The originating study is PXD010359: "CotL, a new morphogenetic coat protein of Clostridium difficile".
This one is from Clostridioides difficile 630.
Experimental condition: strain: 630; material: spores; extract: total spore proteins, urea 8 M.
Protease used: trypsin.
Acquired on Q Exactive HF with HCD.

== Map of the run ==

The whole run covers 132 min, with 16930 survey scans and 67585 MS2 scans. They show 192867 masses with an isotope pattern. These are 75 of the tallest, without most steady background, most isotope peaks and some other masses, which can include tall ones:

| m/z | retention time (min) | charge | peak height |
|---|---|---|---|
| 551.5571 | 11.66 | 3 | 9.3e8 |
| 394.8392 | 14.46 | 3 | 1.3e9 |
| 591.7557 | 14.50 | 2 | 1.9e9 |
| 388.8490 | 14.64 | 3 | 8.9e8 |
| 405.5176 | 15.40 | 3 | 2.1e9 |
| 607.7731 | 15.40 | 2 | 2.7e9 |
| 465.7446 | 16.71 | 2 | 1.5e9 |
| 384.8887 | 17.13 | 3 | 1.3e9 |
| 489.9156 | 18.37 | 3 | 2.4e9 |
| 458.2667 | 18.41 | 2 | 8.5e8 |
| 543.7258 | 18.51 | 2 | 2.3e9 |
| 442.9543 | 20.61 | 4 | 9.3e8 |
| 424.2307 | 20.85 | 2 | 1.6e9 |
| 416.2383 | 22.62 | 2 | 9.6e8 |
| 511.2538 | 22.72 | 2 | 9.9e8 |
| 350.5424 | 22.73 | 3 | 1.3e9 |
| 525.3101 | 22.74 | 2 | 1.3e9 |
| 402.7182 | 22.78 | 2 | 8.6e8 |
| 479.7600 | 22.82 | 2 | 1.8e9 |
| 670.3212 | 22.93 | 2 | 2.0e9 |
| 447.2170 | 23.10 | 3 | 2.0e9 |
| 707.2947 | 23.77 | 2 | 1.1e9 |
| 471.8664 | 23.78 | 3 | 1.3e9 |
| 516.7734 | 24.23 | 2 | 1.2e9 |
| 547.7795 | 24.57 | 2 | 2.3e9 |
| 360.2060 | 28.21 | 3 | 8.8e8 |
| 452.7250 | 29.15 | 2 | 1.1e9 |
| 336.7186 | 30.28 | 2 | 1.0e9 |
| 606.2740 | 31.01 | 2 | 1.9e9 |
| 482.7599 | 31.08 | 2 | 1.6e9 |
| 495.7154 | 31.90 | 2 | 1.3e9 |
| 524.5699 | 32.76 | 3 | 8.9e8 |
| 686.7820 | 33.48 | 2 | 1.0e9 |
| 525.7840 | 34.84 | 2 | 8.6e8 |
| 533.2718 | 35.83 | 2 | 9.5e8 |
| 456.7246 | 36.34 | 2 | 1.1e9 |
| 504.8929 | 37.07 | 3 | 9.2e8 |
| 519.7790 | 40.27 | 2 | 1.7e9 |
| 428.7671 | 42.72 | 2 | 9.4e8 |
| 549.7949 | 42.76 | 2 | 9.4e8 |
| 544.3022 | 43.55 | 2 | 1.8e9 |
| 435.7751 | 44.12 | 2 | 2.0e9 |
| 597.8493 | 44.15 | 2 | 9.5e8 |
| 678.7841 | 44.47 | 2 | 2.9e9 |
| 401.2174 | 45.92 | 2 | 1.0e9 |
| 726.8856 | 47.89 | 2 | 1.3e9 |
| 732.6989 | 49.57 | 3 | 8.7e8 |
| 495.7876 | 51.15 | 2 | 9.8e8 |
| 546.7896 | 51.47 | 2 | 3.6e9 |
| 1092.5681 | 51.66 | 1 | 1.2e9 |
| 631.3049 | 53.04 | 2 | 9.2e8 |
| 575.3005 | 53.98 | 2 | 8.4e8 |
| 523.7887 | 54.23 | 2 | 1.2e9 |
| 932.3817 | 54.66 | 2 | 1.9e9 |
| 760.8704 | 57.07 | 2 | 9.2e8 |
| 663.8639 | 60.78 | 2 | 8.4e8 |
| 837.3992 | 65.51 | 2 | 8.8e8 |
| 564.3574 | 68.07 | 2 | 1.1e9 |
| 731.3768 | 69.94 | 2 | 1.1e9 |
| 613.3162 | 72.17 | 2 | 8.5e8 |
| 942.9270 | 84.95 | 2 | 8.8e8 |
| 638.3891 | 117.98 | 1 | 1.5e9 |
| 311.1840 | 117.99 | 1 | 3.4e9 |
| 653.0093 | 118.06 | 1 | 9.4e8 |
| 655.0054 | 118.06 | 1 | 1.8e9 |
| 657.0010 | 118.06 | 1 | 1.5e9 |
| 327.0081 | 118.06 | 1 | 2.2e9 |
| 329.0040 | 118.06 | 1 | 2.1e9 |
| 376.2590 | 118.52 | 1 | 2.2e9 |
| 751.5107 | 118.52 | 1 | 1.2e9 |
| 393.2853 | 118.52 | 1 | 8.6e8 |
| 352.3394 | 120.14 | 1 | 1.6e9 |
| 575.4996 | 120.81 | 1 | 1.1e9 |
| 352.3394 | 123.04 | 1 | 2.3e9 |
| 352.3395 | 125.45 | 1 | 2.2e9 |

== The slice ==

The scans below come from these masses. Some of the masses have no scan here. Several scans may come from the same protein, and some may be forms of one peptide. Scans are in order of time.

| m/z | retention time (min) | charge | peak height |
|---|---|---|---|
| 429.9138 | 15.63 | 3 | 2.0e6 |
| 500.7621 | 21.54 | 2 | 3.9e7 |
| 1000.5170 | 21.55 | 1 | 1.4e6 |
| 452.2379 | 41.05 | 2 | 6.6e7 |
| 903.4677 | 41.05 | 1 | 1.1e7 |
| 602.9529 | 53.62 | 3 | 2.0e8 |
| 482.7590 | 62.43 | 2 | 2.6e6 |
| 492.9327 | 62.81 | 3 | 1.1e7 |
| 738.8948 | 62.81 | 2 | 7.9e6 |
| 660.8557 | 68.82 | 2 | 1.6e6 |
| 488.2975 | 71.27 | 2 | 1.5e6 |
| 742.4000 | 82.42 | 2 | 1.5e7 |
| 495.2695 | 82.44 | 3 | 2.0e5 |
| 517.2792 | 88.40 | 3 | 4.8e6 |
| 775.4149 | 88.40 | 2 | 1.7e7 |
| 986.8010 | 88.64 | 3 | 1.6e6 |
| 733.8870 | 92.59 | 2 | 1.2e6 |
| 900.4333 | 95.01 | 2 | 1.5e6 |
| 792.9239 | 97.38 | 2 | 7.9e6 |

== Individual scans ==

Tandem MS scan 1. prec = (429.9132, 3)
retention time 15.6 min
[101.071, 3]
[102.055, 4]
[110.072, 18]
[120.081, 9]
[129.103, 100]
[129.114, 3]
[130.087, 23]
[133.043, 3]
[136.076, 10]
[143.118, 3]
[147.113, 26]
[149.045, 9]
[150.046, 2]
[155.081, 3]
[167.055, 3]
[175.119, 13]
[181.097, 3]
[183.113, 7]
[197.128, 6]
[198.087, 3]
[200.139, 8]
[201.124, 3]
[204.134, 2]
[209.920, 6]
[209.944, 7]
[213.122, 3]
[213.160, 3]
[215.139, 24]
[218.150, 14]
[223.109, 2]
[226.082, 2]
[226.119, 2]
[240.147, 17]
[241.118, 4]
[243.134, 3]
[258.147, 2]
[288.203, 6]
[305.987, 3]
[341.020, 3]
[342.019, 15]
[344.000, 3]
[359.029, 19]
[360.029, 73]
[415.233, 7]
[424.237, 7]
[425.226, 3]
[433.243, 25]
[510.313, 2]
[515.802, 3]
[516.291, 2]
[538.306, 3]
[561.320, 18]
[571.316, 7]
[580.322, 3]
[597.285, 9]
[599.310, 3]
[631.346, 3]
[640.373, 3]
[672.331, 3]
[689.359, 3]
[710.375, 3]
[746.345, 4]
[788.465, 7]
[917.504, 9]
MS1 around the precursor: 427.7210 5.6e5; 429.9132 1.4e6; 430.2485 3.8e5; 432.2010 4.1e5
Match: KEIENIKGTGAK
Probability: 0.99
Competing matches: none
Fragment matches: 102.055 (imm(E)); 129.103 (y1-H2O); 130.087 (y1-NH3); 147.113 (y1); 200.139 (y2-H2O); 201.124 (y2-NH3); 218.150 (y2); 241.118 (b2-NH3); 258.147 (b2); 415.233 (y5-H2O); 424.237 (precursor-NH3+++); 433.243 (y5); 515.802 (y10++); 571.316 (b11++); 580.322 (y11++); 597.285 (b5-NH3); 710.375 (b6-NH3); 788.465 (y8); 917.504 (y9)

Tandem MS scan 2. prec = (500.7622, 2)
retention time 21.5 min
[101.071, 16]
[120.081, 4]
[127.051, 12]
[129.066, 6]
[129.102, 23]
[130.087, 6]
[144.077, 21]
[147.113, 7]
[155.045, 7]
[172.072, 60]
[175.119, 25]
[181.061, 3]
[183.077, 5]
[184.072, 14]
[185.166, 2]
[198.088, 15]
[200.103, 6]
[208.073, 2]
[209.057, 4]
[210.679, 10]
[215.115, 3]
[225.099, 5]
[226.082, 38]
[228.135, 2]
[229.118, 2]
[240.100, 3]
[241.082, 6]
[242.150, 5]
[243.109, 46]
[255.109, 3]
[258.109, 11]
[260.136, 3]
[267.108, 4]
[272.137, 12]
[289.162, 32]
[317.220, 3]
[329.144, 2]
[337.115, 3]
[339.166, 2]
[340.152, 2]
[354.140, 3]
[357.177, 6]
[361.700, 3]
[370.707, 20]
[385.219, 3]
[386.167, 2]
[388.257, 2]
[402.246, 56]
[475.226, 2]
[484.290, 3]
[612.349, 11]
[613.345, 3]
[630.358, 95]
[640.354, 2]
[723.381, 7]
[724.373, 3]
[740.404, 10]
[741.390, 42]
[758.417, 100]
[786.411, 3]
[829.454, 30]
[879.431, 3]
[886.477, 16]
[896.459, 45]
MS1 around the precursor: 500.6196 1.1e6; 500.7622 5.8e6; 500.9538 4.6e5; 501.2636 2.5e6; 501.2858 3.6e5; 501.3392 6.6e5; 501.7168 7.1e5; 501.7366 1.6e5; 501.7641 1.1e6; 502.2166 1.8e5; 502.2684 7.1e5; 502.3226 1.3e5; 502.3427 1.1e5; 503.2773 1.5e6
Match: NGAQEVINR
Probability: 0.99
Competing matches: none
Fragment matches: 101.071 (imm(Q)); 129.066 (internal-GA); 144.077 (a2); 155.045 (b2-NH3); 172.072 (b2); 175.119 (y1); 200.103 (internal-AQ); 215.115 (a3); 225.099 (b3-H2O); 226.082 (b3-NH3); 228.135 (internal-IN); 229.118 (internal-EV); 240.100 (internal-QE-H2O); 243.109 (b3); 258.109 (internal-QE); 272.137 (y2-NH3); 289.162 (y2); 329.144 (internal-AQE); 339.166 (internal-QEV-H2O); 354.140 (b4-NH3); 357.177 (internal-QEV); 370.707 (y6-H2O++); 385.219 (y3-NH3); 386.167 (internal-GAQE); 402.246 (y3); 484.290 (y4-NH3); 612.349 (y5-H2O); 630.358 (y5); 740.404 (y6-H2O); 741.390 (y6-NH3); 758.417 (y6); 829.454 (y7); 886.477 (y8)

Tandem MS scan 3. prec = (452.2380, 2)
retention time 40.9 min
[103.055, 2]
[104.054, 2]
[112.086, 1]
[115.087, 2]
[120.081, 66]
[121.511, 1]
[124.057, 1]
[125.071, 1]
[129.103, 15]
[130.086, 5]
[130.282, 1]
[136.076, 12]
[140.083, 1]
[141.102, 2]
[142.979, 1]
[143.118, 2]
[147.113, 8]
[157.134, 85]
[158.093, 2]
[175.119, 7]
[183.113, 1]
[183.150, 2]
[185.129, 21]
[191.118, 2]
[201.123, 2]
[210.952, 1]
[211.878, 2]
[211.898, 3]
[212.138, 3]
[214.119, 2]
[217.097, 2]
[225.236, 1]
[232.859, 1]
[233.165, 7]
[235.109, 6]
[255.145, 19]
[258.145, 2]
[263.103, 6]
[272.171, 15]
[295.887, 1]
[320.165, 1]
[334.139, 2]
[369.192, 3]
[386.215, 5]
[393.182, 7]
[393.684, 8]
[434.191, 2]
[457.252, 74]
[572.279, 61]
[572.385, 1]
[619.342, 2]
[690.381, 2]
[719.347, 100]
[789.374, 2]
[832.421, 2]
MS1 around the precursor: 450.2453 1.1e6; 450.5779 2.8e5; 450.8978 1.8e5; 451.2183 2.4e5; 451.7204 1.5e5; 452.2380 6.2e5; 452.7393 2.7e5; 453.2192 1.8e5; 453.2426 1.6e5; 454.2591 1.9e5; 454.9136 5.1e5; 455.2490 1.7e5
Match: ALFDANPR
Probability: 0.99
Competing matches: none
Fragment matches: 112.086 (imm(R-NH3)); 120.081 (imm(F)); 157.134 (a2); 158.093 (y1-NH3); 175.119 (y1); 185.129 (b2); 235.109 (internal-FD-CO); 255.145 (y2-NH3); 263.103 (internal-FD); 272.171 (y2); 334.139 (internal-FDA); 369.192 (y3-NH3); 386.215 (y3); 457.252 (y4); 572.279 (y5); 719.347 (y6)

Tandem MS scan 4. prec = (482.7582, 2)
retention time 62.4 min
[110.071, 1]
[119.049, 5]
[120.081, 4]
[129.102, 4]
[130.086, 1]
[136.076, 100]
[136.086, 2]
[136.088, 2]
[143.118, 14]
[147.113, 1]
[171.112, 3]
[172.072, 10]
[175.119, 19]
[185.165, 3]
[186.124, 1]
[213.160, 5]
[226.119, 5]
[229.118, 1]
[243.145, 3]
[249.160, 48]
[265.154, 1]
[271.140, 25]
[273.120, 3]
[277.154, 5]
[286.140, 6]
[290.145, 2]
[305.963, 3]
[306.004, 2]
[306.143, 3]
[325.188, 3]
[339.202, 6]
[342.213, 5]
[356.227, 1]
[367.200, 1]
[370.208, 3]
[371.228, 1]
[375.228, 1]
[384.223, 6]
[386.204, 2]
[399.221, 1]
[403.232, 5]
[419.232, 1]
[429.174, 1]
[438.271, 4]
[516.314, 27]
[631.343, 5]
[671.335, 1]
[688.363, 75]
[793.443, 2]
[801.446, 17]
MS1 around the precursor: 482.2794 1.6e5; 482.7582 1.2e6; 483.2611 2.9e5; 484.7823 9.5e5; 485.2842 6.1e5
Match: YLGDLLDR
Probability: 0.99
Competing matches: none
Fragment matches: 136.076 (imm(Y)); 143.118 (internal-LG-CO); 171.112 (internal-LG); 175.119 (y1); 229.118 (internal-DL); 249.160 (a2); 273.120 (y2-NH3); 277.154 (b2); 286.140 (internal-LGD); 290.145 (y2); 386.204 (y3-NH3); 399.221 (internal-LGDL); 403.232 (y3); 516.314 (y4); 631.343 (y5); 671.335 (y6-NH3); 688.363 (y6); 801.446 (y7)

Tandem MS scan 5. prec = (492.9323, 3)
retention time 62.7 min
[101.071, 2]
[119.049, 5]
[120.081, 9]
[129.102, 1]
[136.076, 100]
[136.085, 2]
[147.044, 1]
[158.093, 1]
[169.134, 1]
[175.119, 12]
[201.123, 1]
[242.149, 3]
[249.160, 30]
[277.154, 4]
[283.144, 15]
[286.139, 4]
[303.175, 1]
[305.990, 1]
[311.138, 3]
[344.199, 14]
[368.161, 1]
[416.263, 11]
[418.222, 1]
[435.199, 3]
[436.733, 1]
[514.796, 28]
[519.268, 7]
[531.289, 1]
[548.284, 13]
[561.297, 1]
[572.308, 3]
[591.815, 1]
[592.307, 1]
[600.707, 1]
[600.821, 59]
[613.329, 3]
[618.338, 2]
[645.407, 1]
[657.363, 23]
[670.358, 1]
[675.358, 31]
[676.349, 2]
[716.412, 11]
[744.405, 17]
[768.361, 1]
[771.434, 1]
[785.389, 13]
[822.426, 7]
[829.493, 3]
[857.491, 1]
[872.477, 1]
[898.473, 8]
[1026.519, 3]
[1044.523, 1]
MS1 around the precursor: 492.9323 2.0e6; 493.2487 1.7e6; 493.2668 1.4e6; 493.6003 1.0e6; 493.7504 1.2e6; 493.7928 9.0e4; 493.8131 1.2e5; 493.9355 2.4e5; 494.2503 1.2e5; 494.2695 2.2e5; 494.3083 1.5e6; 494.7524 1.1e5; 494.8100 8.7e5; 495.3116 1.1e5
Match: YLGDLLDRDIQR
Probability: 0.99
Competing matches: none
Fragment matches: 101.071 (imm(Q)); 136.076 (imm(Y)); 158.093 (y1-NH3); 175.119 (y1); 242.149 (internal-IQ); 249.160 (a2); 277.154 (b2); 286.139 (internal-LGD); 303.175 (y2); 344.199 (y5++); 416.263 (y3); 514.796 (y8++); 531.289 (y4); 572.308 (y9++); 591.815 (y10-H2O++); 592.307 (y10-NH3++); 600.821 (y10++); 657.363 (y11++); 670.358 (y5-NH3); 785.389 (y6-NH3); 898.473 (y7-NH3)
Likely interfering peptide: YFGVTGWR, 2+, precursor 493.25. Ions: 311.138 (b2); 368.161 (b3); 418.222 (y3); 519.268 (y4); 618.338 (y5); 675.358 (y6); 822.426 (y7)

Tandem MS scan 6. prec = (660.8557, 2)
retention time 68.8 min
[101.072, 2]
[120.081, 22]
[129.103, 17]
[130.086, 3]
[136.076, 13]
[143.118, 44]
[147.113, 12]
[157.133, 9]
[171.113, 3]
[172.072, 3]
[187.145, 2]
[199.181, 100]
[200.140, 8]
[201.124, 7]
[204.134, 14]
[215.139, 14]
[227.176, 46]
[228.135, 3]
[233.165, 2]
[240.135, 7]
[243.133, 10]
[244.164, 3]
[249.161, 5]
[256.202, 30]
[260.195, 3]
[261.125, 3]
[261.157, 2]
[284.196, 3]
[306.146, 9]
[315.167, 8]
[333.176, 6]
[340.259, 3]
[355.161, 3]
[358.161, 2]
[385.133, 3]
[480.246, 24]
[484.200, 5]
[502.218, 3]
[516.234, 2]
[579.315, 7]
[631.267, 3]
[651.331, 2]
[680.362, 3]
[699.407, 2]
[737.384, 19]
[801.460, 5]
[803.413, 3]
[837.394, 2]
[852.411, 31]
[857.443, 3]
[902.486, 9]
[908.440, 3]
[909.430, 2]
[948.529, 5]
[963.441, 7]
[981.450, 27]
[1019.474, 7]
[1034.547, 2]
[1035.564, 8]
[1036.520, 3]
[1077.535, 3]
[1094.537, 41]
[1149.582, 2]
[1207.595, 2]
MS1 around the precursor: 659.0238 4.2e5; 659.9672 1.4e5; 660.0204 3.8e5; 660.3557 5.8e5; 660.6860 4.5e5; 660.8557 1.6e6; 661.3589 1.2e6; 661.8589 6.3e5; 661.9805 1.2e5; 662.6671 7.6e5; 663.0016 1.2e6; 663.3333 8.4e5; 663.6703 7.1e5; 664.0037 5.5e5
Match: LILEDGTVFEGK
Probability: 0.99
Competing matches: none
Fragment matches: 120.081 (imm(F)); 129.103 (y1-H2O); 130.086 (y1-NH3); 147.113 (y1); 199.181 (a2); 201.124 (internal-TV); 204.134 (y2); 215.139 (internal-LE-CO); 227.176 (b2); 243.133 (internal-LE); 315.167 (y3-H2O); 333.176 (y3); 340.259 (b3); 358.161 (internal-LED); 480.246 (y4); 579.315 (y5); 680.362 (y6); 737.384 (y7); 852.411 (y8); 963.441 (y9-H2O); 981.450 (y9); 1094.537 (y10)

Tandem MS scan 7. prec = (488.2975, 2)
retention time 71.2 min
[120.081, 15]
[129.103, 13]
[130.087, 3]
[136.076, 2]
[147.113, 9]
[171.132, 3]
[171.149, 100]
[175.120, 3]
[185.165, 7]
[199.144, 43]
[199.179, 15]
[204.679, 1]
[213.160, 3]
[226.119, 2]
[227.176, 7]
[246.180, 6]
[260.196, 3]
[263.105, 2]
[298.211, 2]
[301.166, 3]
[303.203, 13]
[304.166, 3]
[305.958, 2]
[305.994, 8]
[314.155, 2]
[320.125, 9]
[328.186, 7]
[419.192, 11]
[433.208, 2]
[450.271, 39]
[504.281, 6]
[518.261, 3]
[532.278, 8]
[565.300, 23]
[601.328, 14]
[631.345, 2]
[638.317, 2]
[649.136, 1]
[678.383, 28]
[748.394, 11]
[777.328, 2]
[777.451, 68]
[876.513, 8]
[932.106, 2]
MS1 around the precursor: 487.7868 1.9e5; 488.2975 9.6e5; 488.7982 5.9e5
Match: VVVIDFGVK
Probability: 0.99
Competing matches: none
Fragment matches: 120.081 (imm(F)); 129.103 (y1-H2O); 130.087 (y1-NH3); 147.113 (y1); 171.149 (a2); 185.165 (internal-VI-CO); 199.144 (b2); 213.160 (internal-VI); 246.180 (y2); 263.105 (internal-DF); 298.211 (b3); 303.203 (y3); 304.166 (internal-FGV); 320.125 (internal-DFG); 328.186 (internal-VID); 419.192 (internal-DFGV); 433.208 (internal-IDFG); 450.271 (y4); 565.300 (y5); 678.383 (y6); 777.451 (y7); 876.513 (y8)

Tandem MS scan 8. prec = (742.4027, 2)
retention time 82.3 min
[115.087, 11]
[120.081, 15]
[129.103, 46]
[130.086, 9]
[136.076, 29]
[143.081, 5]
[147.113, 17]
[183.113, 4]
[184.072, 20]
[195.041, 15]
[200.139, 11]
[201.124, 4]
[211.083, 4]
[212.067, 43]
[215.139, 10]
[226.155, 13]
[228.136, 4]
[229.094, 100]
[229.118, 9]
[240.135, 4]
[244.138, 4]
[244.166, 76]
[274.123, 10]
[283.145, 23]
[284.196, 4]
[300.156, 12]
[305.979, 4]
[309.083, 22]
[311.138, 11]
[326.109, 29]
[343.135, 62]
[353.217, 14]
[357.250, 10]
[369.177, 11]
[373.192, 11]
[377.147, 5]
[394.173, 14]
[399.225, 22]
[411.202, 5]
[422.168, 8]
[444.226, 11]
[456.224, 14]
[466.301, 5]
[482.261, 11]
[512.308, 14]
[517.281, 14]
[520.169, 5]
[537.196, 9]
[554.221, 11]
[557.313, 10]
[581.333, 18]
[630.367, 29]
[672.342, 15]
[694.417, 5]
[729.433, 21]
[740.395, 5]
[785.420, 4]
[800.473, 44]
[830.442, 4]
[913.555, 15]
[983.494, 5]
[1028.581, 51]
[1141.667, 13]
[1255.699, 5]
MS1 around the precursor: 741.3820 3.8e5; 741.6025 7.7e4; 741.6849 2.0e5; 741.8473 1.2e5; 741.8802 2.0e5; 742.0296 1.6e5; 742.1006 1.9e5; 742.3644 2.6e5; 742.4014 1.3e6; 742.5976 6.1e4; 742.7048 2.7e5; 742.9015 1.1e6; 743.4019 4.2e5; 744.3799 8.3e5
Match: NNNIDIAVLC(cam)IPK
Probability: 0.99
Competing matches: none
Fragment matches: 129.103 (y1-H2O); 130.086 (y1-NH3); 147.113 (y1); 200.139 (internal-NI-CO); 201.124 (internal-ID-CO); 211.083 (b2-H2O); 212.067 (b2-NH3); 226.155 (y2-H2O); 228.136 (internal-NI); 229.094 (b2); 229.118 (internal-ID); 244.166 (y2); 274.123 (internal-LC(cam)); 284.196 (internal-IAV); 300.156 (internal-DIA); 326.109 (b3-NH3); 343.135 (b3); 357.250 (y3); 373.192 (internal-VLC(cam)); 399.225 (internal-DIAV); 444.226 (internal-AVLC(cam)); 456.224 (b4); 517.281 (y4); 554.221 (b5-NH3); 630.367 (y5); 729.433 (y6); 800.473 (y7); 913.555 (y8); 1028.581 (y9); 1141.667 (y10); 1255.699 (y11)

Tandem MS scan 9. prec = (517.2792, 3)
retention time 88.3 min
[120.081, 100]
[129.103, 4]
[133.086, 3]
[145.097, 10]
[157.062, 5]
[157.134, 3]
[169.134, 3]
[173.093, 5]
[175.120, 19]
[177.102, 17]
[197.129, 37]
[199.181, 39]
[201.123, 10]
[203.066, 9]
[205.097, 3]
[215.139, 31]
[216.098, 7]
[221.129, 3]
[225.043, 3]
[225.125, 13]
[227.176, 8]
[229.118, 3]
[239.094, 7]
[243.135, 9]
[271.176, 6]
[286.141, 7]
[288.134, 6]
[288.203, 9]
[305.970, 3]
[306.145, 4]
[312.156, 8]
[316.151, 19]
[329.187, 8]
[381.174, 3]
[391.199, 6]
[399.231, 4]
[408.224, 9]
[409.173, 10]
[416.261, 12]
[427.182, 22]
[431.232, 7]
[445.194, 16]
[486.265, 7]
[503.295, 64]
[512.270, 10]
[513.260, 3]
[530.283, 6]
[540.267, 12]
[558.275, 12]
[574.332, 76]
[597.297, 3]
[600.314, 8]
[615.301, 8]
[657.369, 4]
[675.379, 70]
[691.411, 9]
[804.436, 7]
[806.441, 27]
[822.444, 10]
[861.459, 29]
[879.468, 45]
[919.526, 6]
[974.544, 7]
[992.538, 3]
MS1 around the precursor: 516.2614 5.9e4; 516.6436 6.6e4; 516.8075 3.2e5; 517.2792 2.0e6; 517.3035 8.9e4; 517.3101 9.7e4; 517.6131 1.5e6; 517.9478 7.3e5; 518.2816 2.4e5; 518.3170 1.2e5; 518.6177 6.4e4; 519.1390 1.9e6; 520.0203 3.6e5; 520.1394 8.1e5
Match: ELSDIIGFTASQIR
Probability: 0.99
Competing matches: none
Fragment matches: 120.081 (imm(F)); 145.097 (internal-TA-CO); 173.093 (internal-TA); 175.120 (y1); 177.102 (internal-GF-CO); 199.181 (internal-II-CO); 201.123 (internal-LS); 203.066 (internal-SD); 205.097 (internal-GF); 215.139 (a2); 216.098 (internal-SQ); 225.125 (b2-H2O); 227.176 (internal-II); 229.118 (internal-DI); 243.135 (b2); 271.176 (y2-NH3); 288.134 (internal-GFT-H2O); 288.203 (y2); 306.145 (internal-GFT); 312.156 (b3-H2O); 316.151 (internal-LSD); 329.187 (y6-H2O++); 399.231 (y3-NH3); 416.261 (y3); 427.182 (b4-H2O); 431.232 (y8-H2O++); 445.194 (b4); 486.265 (y4-NH3); 503.295 (y4); 530.283 (a5); 540.267 (b5-H2O); 558.275 (b5); 574.332 (y5); 657.369 (y6-H2O); 675.379 (y6); 804.436 (y7-H2O); 822.444 (y7); 861.459 (y8-H2O); 879.468 (y8); 974.544 (y9-H2O)

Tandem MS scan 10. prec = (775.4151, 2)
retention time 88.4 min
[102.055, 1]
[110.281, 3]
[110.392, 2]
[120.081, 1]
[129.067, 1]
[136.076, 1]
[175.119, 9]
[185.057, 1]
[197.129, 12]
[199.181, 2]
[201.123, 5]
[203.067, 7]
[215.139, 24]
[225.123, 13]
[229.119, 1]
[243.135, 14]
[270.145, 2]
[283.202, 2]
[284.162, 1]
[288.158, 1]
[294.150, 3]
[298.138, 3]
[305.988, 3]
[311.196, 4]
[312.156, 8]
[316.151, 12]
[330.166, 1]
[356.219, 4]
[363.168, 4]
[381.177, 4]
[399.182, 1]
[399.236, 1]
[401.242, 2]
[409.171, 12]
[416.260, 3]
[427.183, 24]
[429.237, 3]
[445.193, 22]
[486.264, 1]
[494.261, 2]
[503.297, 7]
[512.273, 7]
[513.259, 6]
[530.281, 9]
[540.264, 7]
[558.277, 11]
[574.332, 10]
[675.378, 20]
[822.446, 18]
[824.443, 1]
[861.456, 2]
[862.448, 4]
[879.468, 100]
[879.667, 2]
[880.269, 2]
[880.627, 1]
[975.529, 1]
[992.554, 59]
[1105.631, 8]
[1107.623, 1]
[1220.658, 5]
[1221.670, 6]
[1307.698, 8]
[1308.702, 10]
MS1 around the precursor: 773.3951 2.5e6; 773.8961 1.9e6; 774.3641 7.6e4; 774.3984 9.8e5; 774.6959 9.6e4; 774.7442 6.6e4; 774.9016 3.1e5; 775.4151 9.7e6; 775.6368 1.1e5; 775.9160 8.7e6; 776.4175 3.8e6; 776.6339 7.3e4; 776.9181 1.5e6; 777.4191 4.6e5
The same neutral mass as scan 9, at another charge and at about the same time. Shared peaks include that scan's b5, y1, y3, y4, y5, y6, y7 and y8.
Match: ELSDIIGFTASQIR
Probability: 0.99
Competing matches: none
Fragment matches: 102.055 (a1); 120.081 (imm(F)); 175.119 (y1); 185.057 (internal-SD-H2O); 201.123 (internal-LS); 203.067 (internal-SD); 215.139 (a2); 225.123 (b2-H2O); 229.119 (internal-DI); 243.135 (b2); 298.138 (internal-LSD-H2O); 312.156 (b3-H2O); 316.151 (internal-LSD); 330.166 (b3); 399.236 (y3-NH3); 416.260 (y3); 427.183 (b4-H2O); 429.237 (internal-LSDI); 445.193 (b4); 486.264 (y4-NH3); 503.297 (y4); 530.281 (a5); 540.264 (b5-H2O); 558.277 (b5); 574.332 (y5); 675.378 (y6); 822.446 (y7); 861.456 (y8-H2O); 862.448 (y8-NH3); 879.468 (y8); 975.529 (y9-NH3); 992.554 (y9); 1105.631 (y10); 1220.658 (y11); 1221.670 (y11 M+1); 1307.698 (y12); 1308.702 (y12 M+1)

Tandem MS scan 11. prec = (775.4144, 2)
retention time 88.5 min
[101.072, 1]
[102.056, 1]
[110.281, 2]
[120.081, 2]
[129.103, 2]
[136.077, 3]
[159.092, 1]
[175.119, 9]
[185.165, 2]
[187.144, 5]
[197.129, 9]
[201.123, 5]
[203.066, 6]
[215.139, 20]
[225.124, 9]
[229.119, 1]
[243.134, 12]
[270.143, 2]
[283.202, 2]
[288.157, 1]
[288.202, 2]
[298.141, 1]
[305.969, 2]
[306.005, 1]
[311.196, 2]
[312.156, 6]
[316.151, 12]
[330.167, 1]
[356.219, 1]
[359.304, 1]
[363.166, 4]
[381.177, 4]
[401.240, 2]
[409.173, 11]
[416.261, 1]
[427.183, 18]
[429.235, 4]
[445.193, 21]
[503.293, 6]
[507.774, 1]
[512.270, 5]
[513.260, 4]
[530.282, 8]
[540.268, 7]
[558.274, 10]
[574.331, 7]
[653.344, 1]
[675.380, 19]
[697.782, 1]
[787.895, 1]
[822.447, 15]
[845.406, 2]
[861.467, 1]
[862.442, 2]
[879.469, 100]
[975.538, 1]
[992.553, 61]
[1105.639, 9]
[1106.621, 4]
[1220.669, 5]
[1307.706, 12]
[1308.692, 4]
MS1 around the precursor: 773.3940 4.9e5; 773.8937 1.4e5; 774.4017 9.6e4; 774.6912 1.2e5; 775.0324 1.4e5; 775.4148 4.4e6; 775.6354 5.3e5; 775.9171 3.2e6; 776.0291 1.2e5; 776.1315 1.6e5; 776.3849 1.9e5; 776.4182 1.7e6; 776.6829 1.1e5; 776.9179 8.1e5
The same precursor as scan 10 and at about the same time. Shared peaks include scan 10's y5, y6, y7, y8, y9, y10, y11 and y12.
Match: ELSDIIGFTASQIR
Probability: 0.99
Competing matches: none
Fragment matches: 101.072 (imm(Q)); 102.056 (a1); 120.081 (imm(F)); 175.119 (y1); 201.123 (internal-LS); 203.066 (internal-SD); 215.139 (a2); 225.124 (b2-H2O); 229.119 (internal-DI); 243.134 (b2); 288.202 (y2); 298.141 (internal-LSD-H2O); 312.156 (b3-H2O); 316.151 (internal-LSD); 330.167 (b3); 416.261 (y3); 427.183 (b4-H2O); 429.235 (internal-LSDI); 445.193 (b4); 503.293 (y4); 530.282 (a5); 540.268 (b5-H2O); 558.274 (b5); 574.331 (y5); 675.380 (y6); 822.447 (y7); 862.442 (y8-NH3); 879.469 (y8); 992.553 (y9); 1105.639 (y10); 1220.669 (y11); 1307.706 (y12)

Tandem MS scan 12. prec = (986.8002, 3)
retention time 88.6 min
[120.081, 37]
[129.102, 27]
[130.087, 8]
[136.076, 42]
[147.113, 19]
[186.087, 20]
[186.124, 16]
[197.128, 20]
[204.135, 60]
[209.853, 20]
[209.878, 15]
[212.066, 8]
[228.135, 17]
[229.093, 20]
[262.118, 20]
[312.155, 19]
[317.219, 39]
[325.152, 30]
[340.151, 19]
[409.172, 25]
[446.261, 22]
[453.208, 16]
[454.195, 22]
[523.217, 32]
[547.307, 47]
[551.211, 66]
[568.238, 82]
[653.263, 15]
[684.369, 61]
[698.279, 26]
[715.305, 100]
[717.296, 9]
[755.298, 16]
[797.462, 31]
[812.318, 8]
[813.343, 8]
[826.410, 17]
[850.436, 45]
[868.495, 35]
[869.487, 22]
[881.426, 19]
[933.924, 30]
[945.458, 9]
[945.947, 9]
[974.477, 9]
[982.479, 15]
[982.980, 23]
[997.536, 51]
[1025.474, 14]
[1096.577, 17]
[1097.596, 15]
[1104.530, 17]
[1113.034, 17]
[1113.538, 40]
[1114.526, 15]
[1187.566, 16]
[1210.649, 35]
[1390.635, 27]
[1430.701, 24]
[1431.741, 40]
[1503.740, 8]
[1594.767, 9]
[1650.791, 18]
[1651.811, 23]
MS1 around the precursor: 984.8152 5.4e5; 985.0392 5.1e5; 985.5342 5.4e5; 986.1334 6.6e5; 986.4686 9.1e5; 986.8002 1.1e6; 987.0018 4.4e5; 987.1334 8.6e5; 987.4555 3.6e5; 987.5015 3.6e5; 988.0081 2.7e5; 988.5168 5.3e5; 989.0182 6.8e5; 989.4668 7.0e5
Match: QDLNNFGGFGQQGYGYNVEALHTEIGK selected as M+2
Probability: 0.90
Competing matches: none
Fragment matches: 120.081 (imm(F)); 129.102 (y1-H2O); 130.087 (y1-NH3); 136.076 (imm(Y)); 147.113 (y1); 186.087 (internal-GQ); 186.124 (y2-H2O); 204.135 (y2); 228.135 (internal-LN); 229.093 (internal-NN); 262.118 (internal-NF); 317.219 (y3); 340.151 (b3-NH3); 446.261 (y4); 453.208 (b4-H2O); 454.195 (b4-NH3); 547.307 (y5); 568.238 (b5-NH3); 684.369 (y6); 715.305 (b6-NH3); 797.462 (y7); 868.495 (y8); 881.426 (y16-NH3++); 945.458 (y17-NH3++); 982.479 (y18++); 982.980 (y18++ M+1); 997.536 (y9); 1104.530 (y21-NH3++); 1113.034 (y21++); 1113.538 (y21++ M+1); 1210.649 (y11); 1650.791 (y15)

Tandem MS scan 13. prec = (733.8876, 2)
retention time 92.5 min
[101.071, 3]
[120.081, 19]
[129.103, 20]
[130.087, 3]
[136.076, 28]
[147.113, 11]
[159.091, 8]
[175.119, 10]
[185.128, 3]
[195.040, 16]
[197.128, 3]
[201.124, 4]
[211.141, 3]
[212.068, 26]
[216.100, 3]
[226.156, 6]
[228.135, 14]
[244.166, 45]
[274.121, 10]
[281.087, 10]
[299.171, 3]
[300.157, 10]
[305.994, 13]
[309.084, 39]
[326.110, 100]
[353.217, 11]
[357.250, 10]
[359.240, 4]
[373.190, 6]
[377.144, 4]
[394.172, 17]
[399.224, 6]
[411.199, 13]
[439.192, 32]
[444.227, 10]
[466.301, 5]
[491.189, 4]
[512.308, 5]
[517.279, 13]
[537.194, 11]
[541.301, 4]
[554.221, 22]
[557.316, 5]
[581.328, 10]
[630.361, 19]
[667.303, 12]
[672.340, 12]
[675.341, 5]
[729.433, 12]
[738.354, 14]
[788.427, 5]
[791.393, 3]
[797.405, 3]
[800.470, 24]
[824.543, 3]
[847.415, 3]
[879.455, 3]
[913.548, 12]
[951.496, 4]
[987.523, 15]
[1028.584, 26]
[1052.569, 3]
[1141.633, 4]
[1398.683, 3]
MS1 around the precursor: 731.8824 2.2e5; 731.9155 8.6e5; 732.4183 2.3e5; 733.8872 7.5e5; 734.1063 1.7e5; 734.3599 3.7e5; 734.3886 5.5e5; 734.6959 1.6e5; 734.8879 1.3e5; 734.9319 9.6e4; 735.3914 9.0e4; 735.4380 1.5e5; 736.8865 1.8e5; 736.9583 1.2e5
Match: N(-nh3)NNIDIAVLC(cam)IPK
Probability: 0.35
Competing matches: NN(-nh3)NIDIAVLC(cam)IPK 0.35
Too few site-determining ions to place the modification firmly.
Fragment matches for the leading candidate: 129.103 (y1-H2O); 130.087 (y1-NH3); 147.113 (y1); 185.128 (internal-IA); 195.040 (b2-NH3); 212.068 (b2); 226.156 (y2-H2O); 228.135 (internal-NI); 244.166 (y2); 274.121 (internal-LC(cam)); 300.157 (internal-DIA); 309.084 (b3-NH3); 326.110 (b3); 357.250 (y3); 373.190 (internal-VLC(cam)); 399.224 (internal-DIAV); 411.199 (a4); 439.192 (b4); 444.227 (internal-AVLC(cam)); 517.279 (y4); 537.194 (b5-NH3); 554.221 (b5); 630.361 (y5); 667.303 (b6); 729.433 (y6); 800.470 (y7); 913.548 (y8); 1028.584 (y9)

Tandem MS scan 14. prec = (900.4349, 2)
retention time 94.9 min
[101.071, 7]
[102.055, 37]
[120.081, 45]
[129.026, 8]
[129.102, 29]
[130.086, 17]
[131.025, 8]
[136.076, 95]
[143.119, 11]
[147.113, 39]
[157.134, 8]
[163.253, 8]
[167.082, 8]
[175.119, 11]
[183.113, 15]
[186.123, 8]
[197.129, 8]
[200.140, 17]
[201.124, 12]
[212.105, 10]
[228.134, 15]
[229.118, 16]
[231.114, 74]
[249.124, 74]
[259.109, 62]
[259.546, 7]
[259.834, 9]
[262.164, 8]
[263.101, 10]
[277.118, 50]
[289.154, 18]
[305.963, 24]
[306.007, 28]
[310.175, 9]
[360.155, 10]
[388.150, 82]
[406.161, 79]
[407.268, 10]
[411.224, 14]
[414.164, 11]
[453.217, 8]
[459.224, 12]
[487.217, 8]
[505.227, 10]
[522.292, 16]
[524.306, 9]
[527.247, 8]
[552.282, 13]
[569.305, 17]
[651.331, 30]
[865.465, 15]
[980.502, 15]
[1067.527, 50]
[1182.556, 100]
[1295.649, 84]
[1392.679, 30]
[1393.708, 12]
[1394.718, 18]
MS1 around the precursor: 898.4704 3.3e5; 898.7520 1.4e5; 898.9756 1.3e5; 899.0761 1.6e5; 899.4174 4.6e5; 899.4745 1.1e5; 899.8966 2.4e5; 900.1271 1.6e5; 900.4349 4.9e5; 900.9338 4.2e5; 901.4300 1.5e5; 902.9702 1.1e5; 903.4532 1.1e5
Match: EFEVLDSDTLEDFIK
Probability: 0.99
Competing matches: none
Fragment matches: 102.055 (a1); 120.081 (imm(F)); 129.102 (y1-H2O); 130.086 (y1-NH3); 147.113 (y1); 201.124 (internal-EV-CO); 229.118 (internal-EV); 249.124 (a2); 259.109 (b2-H2O); 263.101 (internal-DF); 277.118 (b2); 388.150 (b3-H2O); 406.161 (b3); 407.268 (y3); 487.217 (b4-H2O); 505.227 (b4); 522.292 (y4); 651.331 (y5); 865.465 (y7); 980.502 (y8); 1067.527 (y9); 1182.556 (y10); 1295.649 (y11); 1394.718 (y12)

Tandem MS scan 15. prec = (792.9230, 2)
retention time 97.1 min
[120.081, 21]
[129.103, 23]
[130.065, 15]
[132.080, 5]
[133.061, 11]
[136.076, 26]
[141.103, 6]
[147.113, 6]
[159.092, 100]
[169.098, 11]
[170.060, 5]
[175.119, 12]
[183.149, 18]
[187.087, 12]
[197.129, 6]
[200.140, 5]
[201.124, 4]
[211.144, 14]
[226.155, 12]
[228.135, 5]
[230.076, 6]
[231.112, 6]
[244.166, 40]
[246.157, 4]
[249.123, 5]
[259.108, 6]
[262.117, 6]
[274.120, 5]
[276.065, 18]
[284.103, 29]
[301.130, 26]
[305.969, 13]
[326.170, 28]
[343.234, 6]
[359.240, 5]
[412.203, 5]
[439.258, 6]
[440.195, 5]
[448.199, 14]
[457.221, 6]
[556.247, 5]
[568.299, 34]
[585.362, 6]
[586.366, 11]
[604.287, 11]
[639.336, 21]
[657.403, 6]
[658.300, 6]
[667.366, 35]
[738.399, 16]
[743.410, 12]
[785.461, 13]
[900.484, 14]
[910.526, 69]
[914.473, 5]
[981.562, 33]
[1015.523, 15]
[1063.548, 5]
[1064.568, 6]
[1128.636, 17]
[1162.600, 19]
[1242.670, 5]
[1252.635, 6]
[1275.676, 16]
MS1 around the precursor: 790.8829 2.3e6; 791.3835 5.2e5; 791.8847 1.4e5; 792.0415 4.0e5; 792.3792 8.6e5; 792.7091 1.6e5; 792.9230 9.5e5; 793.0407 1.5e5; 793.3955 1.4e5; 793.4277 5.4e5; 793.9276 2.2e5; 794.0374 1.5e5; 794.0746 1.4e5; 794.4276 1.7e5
Match: GVWNFAPLDLEVPK
Probability: 0.99
Competing matches: none
Fragment matches: 120.081 (imm(F)); 129.103 (a2); 147.113 (y1); 159.092 (imm(W)); 226.155 (y2-H2O); 244.166 (y2); 326.170 (internal-PLD); 343.234 (y3); 439.258 (internal-PLDL); 440.195 (b4-NH3); 448.199 (internal-WNF); 457.221 (b4); 568.299 (internal-PLDLE); 585.362 (y5); 604.287 (b5); 658.300 (b6-NH3); 667.366 (internal-PLDLEV); 910.526 (y8); 981.562 (y9); 1128.636 (y10); 1242.670 (y11)

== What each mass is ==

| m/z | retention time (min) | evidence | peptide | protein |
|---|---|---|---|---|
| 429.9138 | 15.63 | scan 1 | KEIENIKGTGAK | carA1 |
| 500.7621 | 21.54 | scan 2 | NGAQEVINR | rex |
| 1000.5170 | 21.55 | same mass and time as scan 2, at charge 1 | NGAQEVINR | rex |
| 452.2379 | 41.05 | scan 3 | ALFDANPR | rex |
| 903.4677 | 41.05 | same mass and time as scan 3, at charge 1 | ALFDANPR | rex |
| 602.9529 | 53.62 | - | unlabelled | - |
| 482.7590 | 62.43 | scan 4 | YLGDLLDR | rex |
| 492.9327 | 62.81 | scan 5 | YLGDLLDRDIQR | rex |
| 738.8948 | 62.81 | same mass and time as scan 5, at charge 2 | YLGDLLDRDIQR | rex |
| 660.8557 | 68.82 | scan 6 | LILEDGTVFEGK | carA1 |
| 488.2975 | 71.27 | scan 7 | VVVIDFGVK | carA1 |
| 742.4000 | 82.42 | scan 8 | NNNIDIAVLC(cam)IPK | rex |
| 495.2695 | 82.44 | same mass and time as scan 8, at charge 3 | NNNIDIAVLC(cam)IPK | rex |
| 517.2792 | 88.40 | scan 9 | ELSDIIGFTASQIR | rex |
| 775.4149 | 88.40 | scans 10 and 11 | ELSDIIGFTASQIR | rex |
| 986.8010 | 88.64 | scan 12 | QDLNNFGGFGQQGYGYNVEALHTEIGK selected as M+2 | rex |
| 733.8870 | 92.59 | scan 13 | N(-nh3)NNIDIAVLC(cam)IPK (only a guess) | rex, if the peptide is right |
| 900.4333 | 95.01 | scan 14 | EFEVLDSDTLEDFIK | rex |
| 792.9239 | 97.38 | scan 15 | GVWNFAPLDLEVPK | rex |

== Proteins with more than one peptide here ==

- Scans 1, 6 and 7: 3 peptides of Carbamoyl phosphate synthase small chain (carA1, Q181J3). These scans cover residues 5-16 and 159-179 of its 347 residues.
- Scans 2, 3, 4, 5, 8, 9, 10, 11, 12, 14 and 15: 9 peptides of Redox-sensing transcriptional repressor Rex (rex, Q18CR5). These scans cover residues 21-32, 37-77, 114-121, 129-165 and 173-186 of its 210 residues. Scan 13 may belong here too.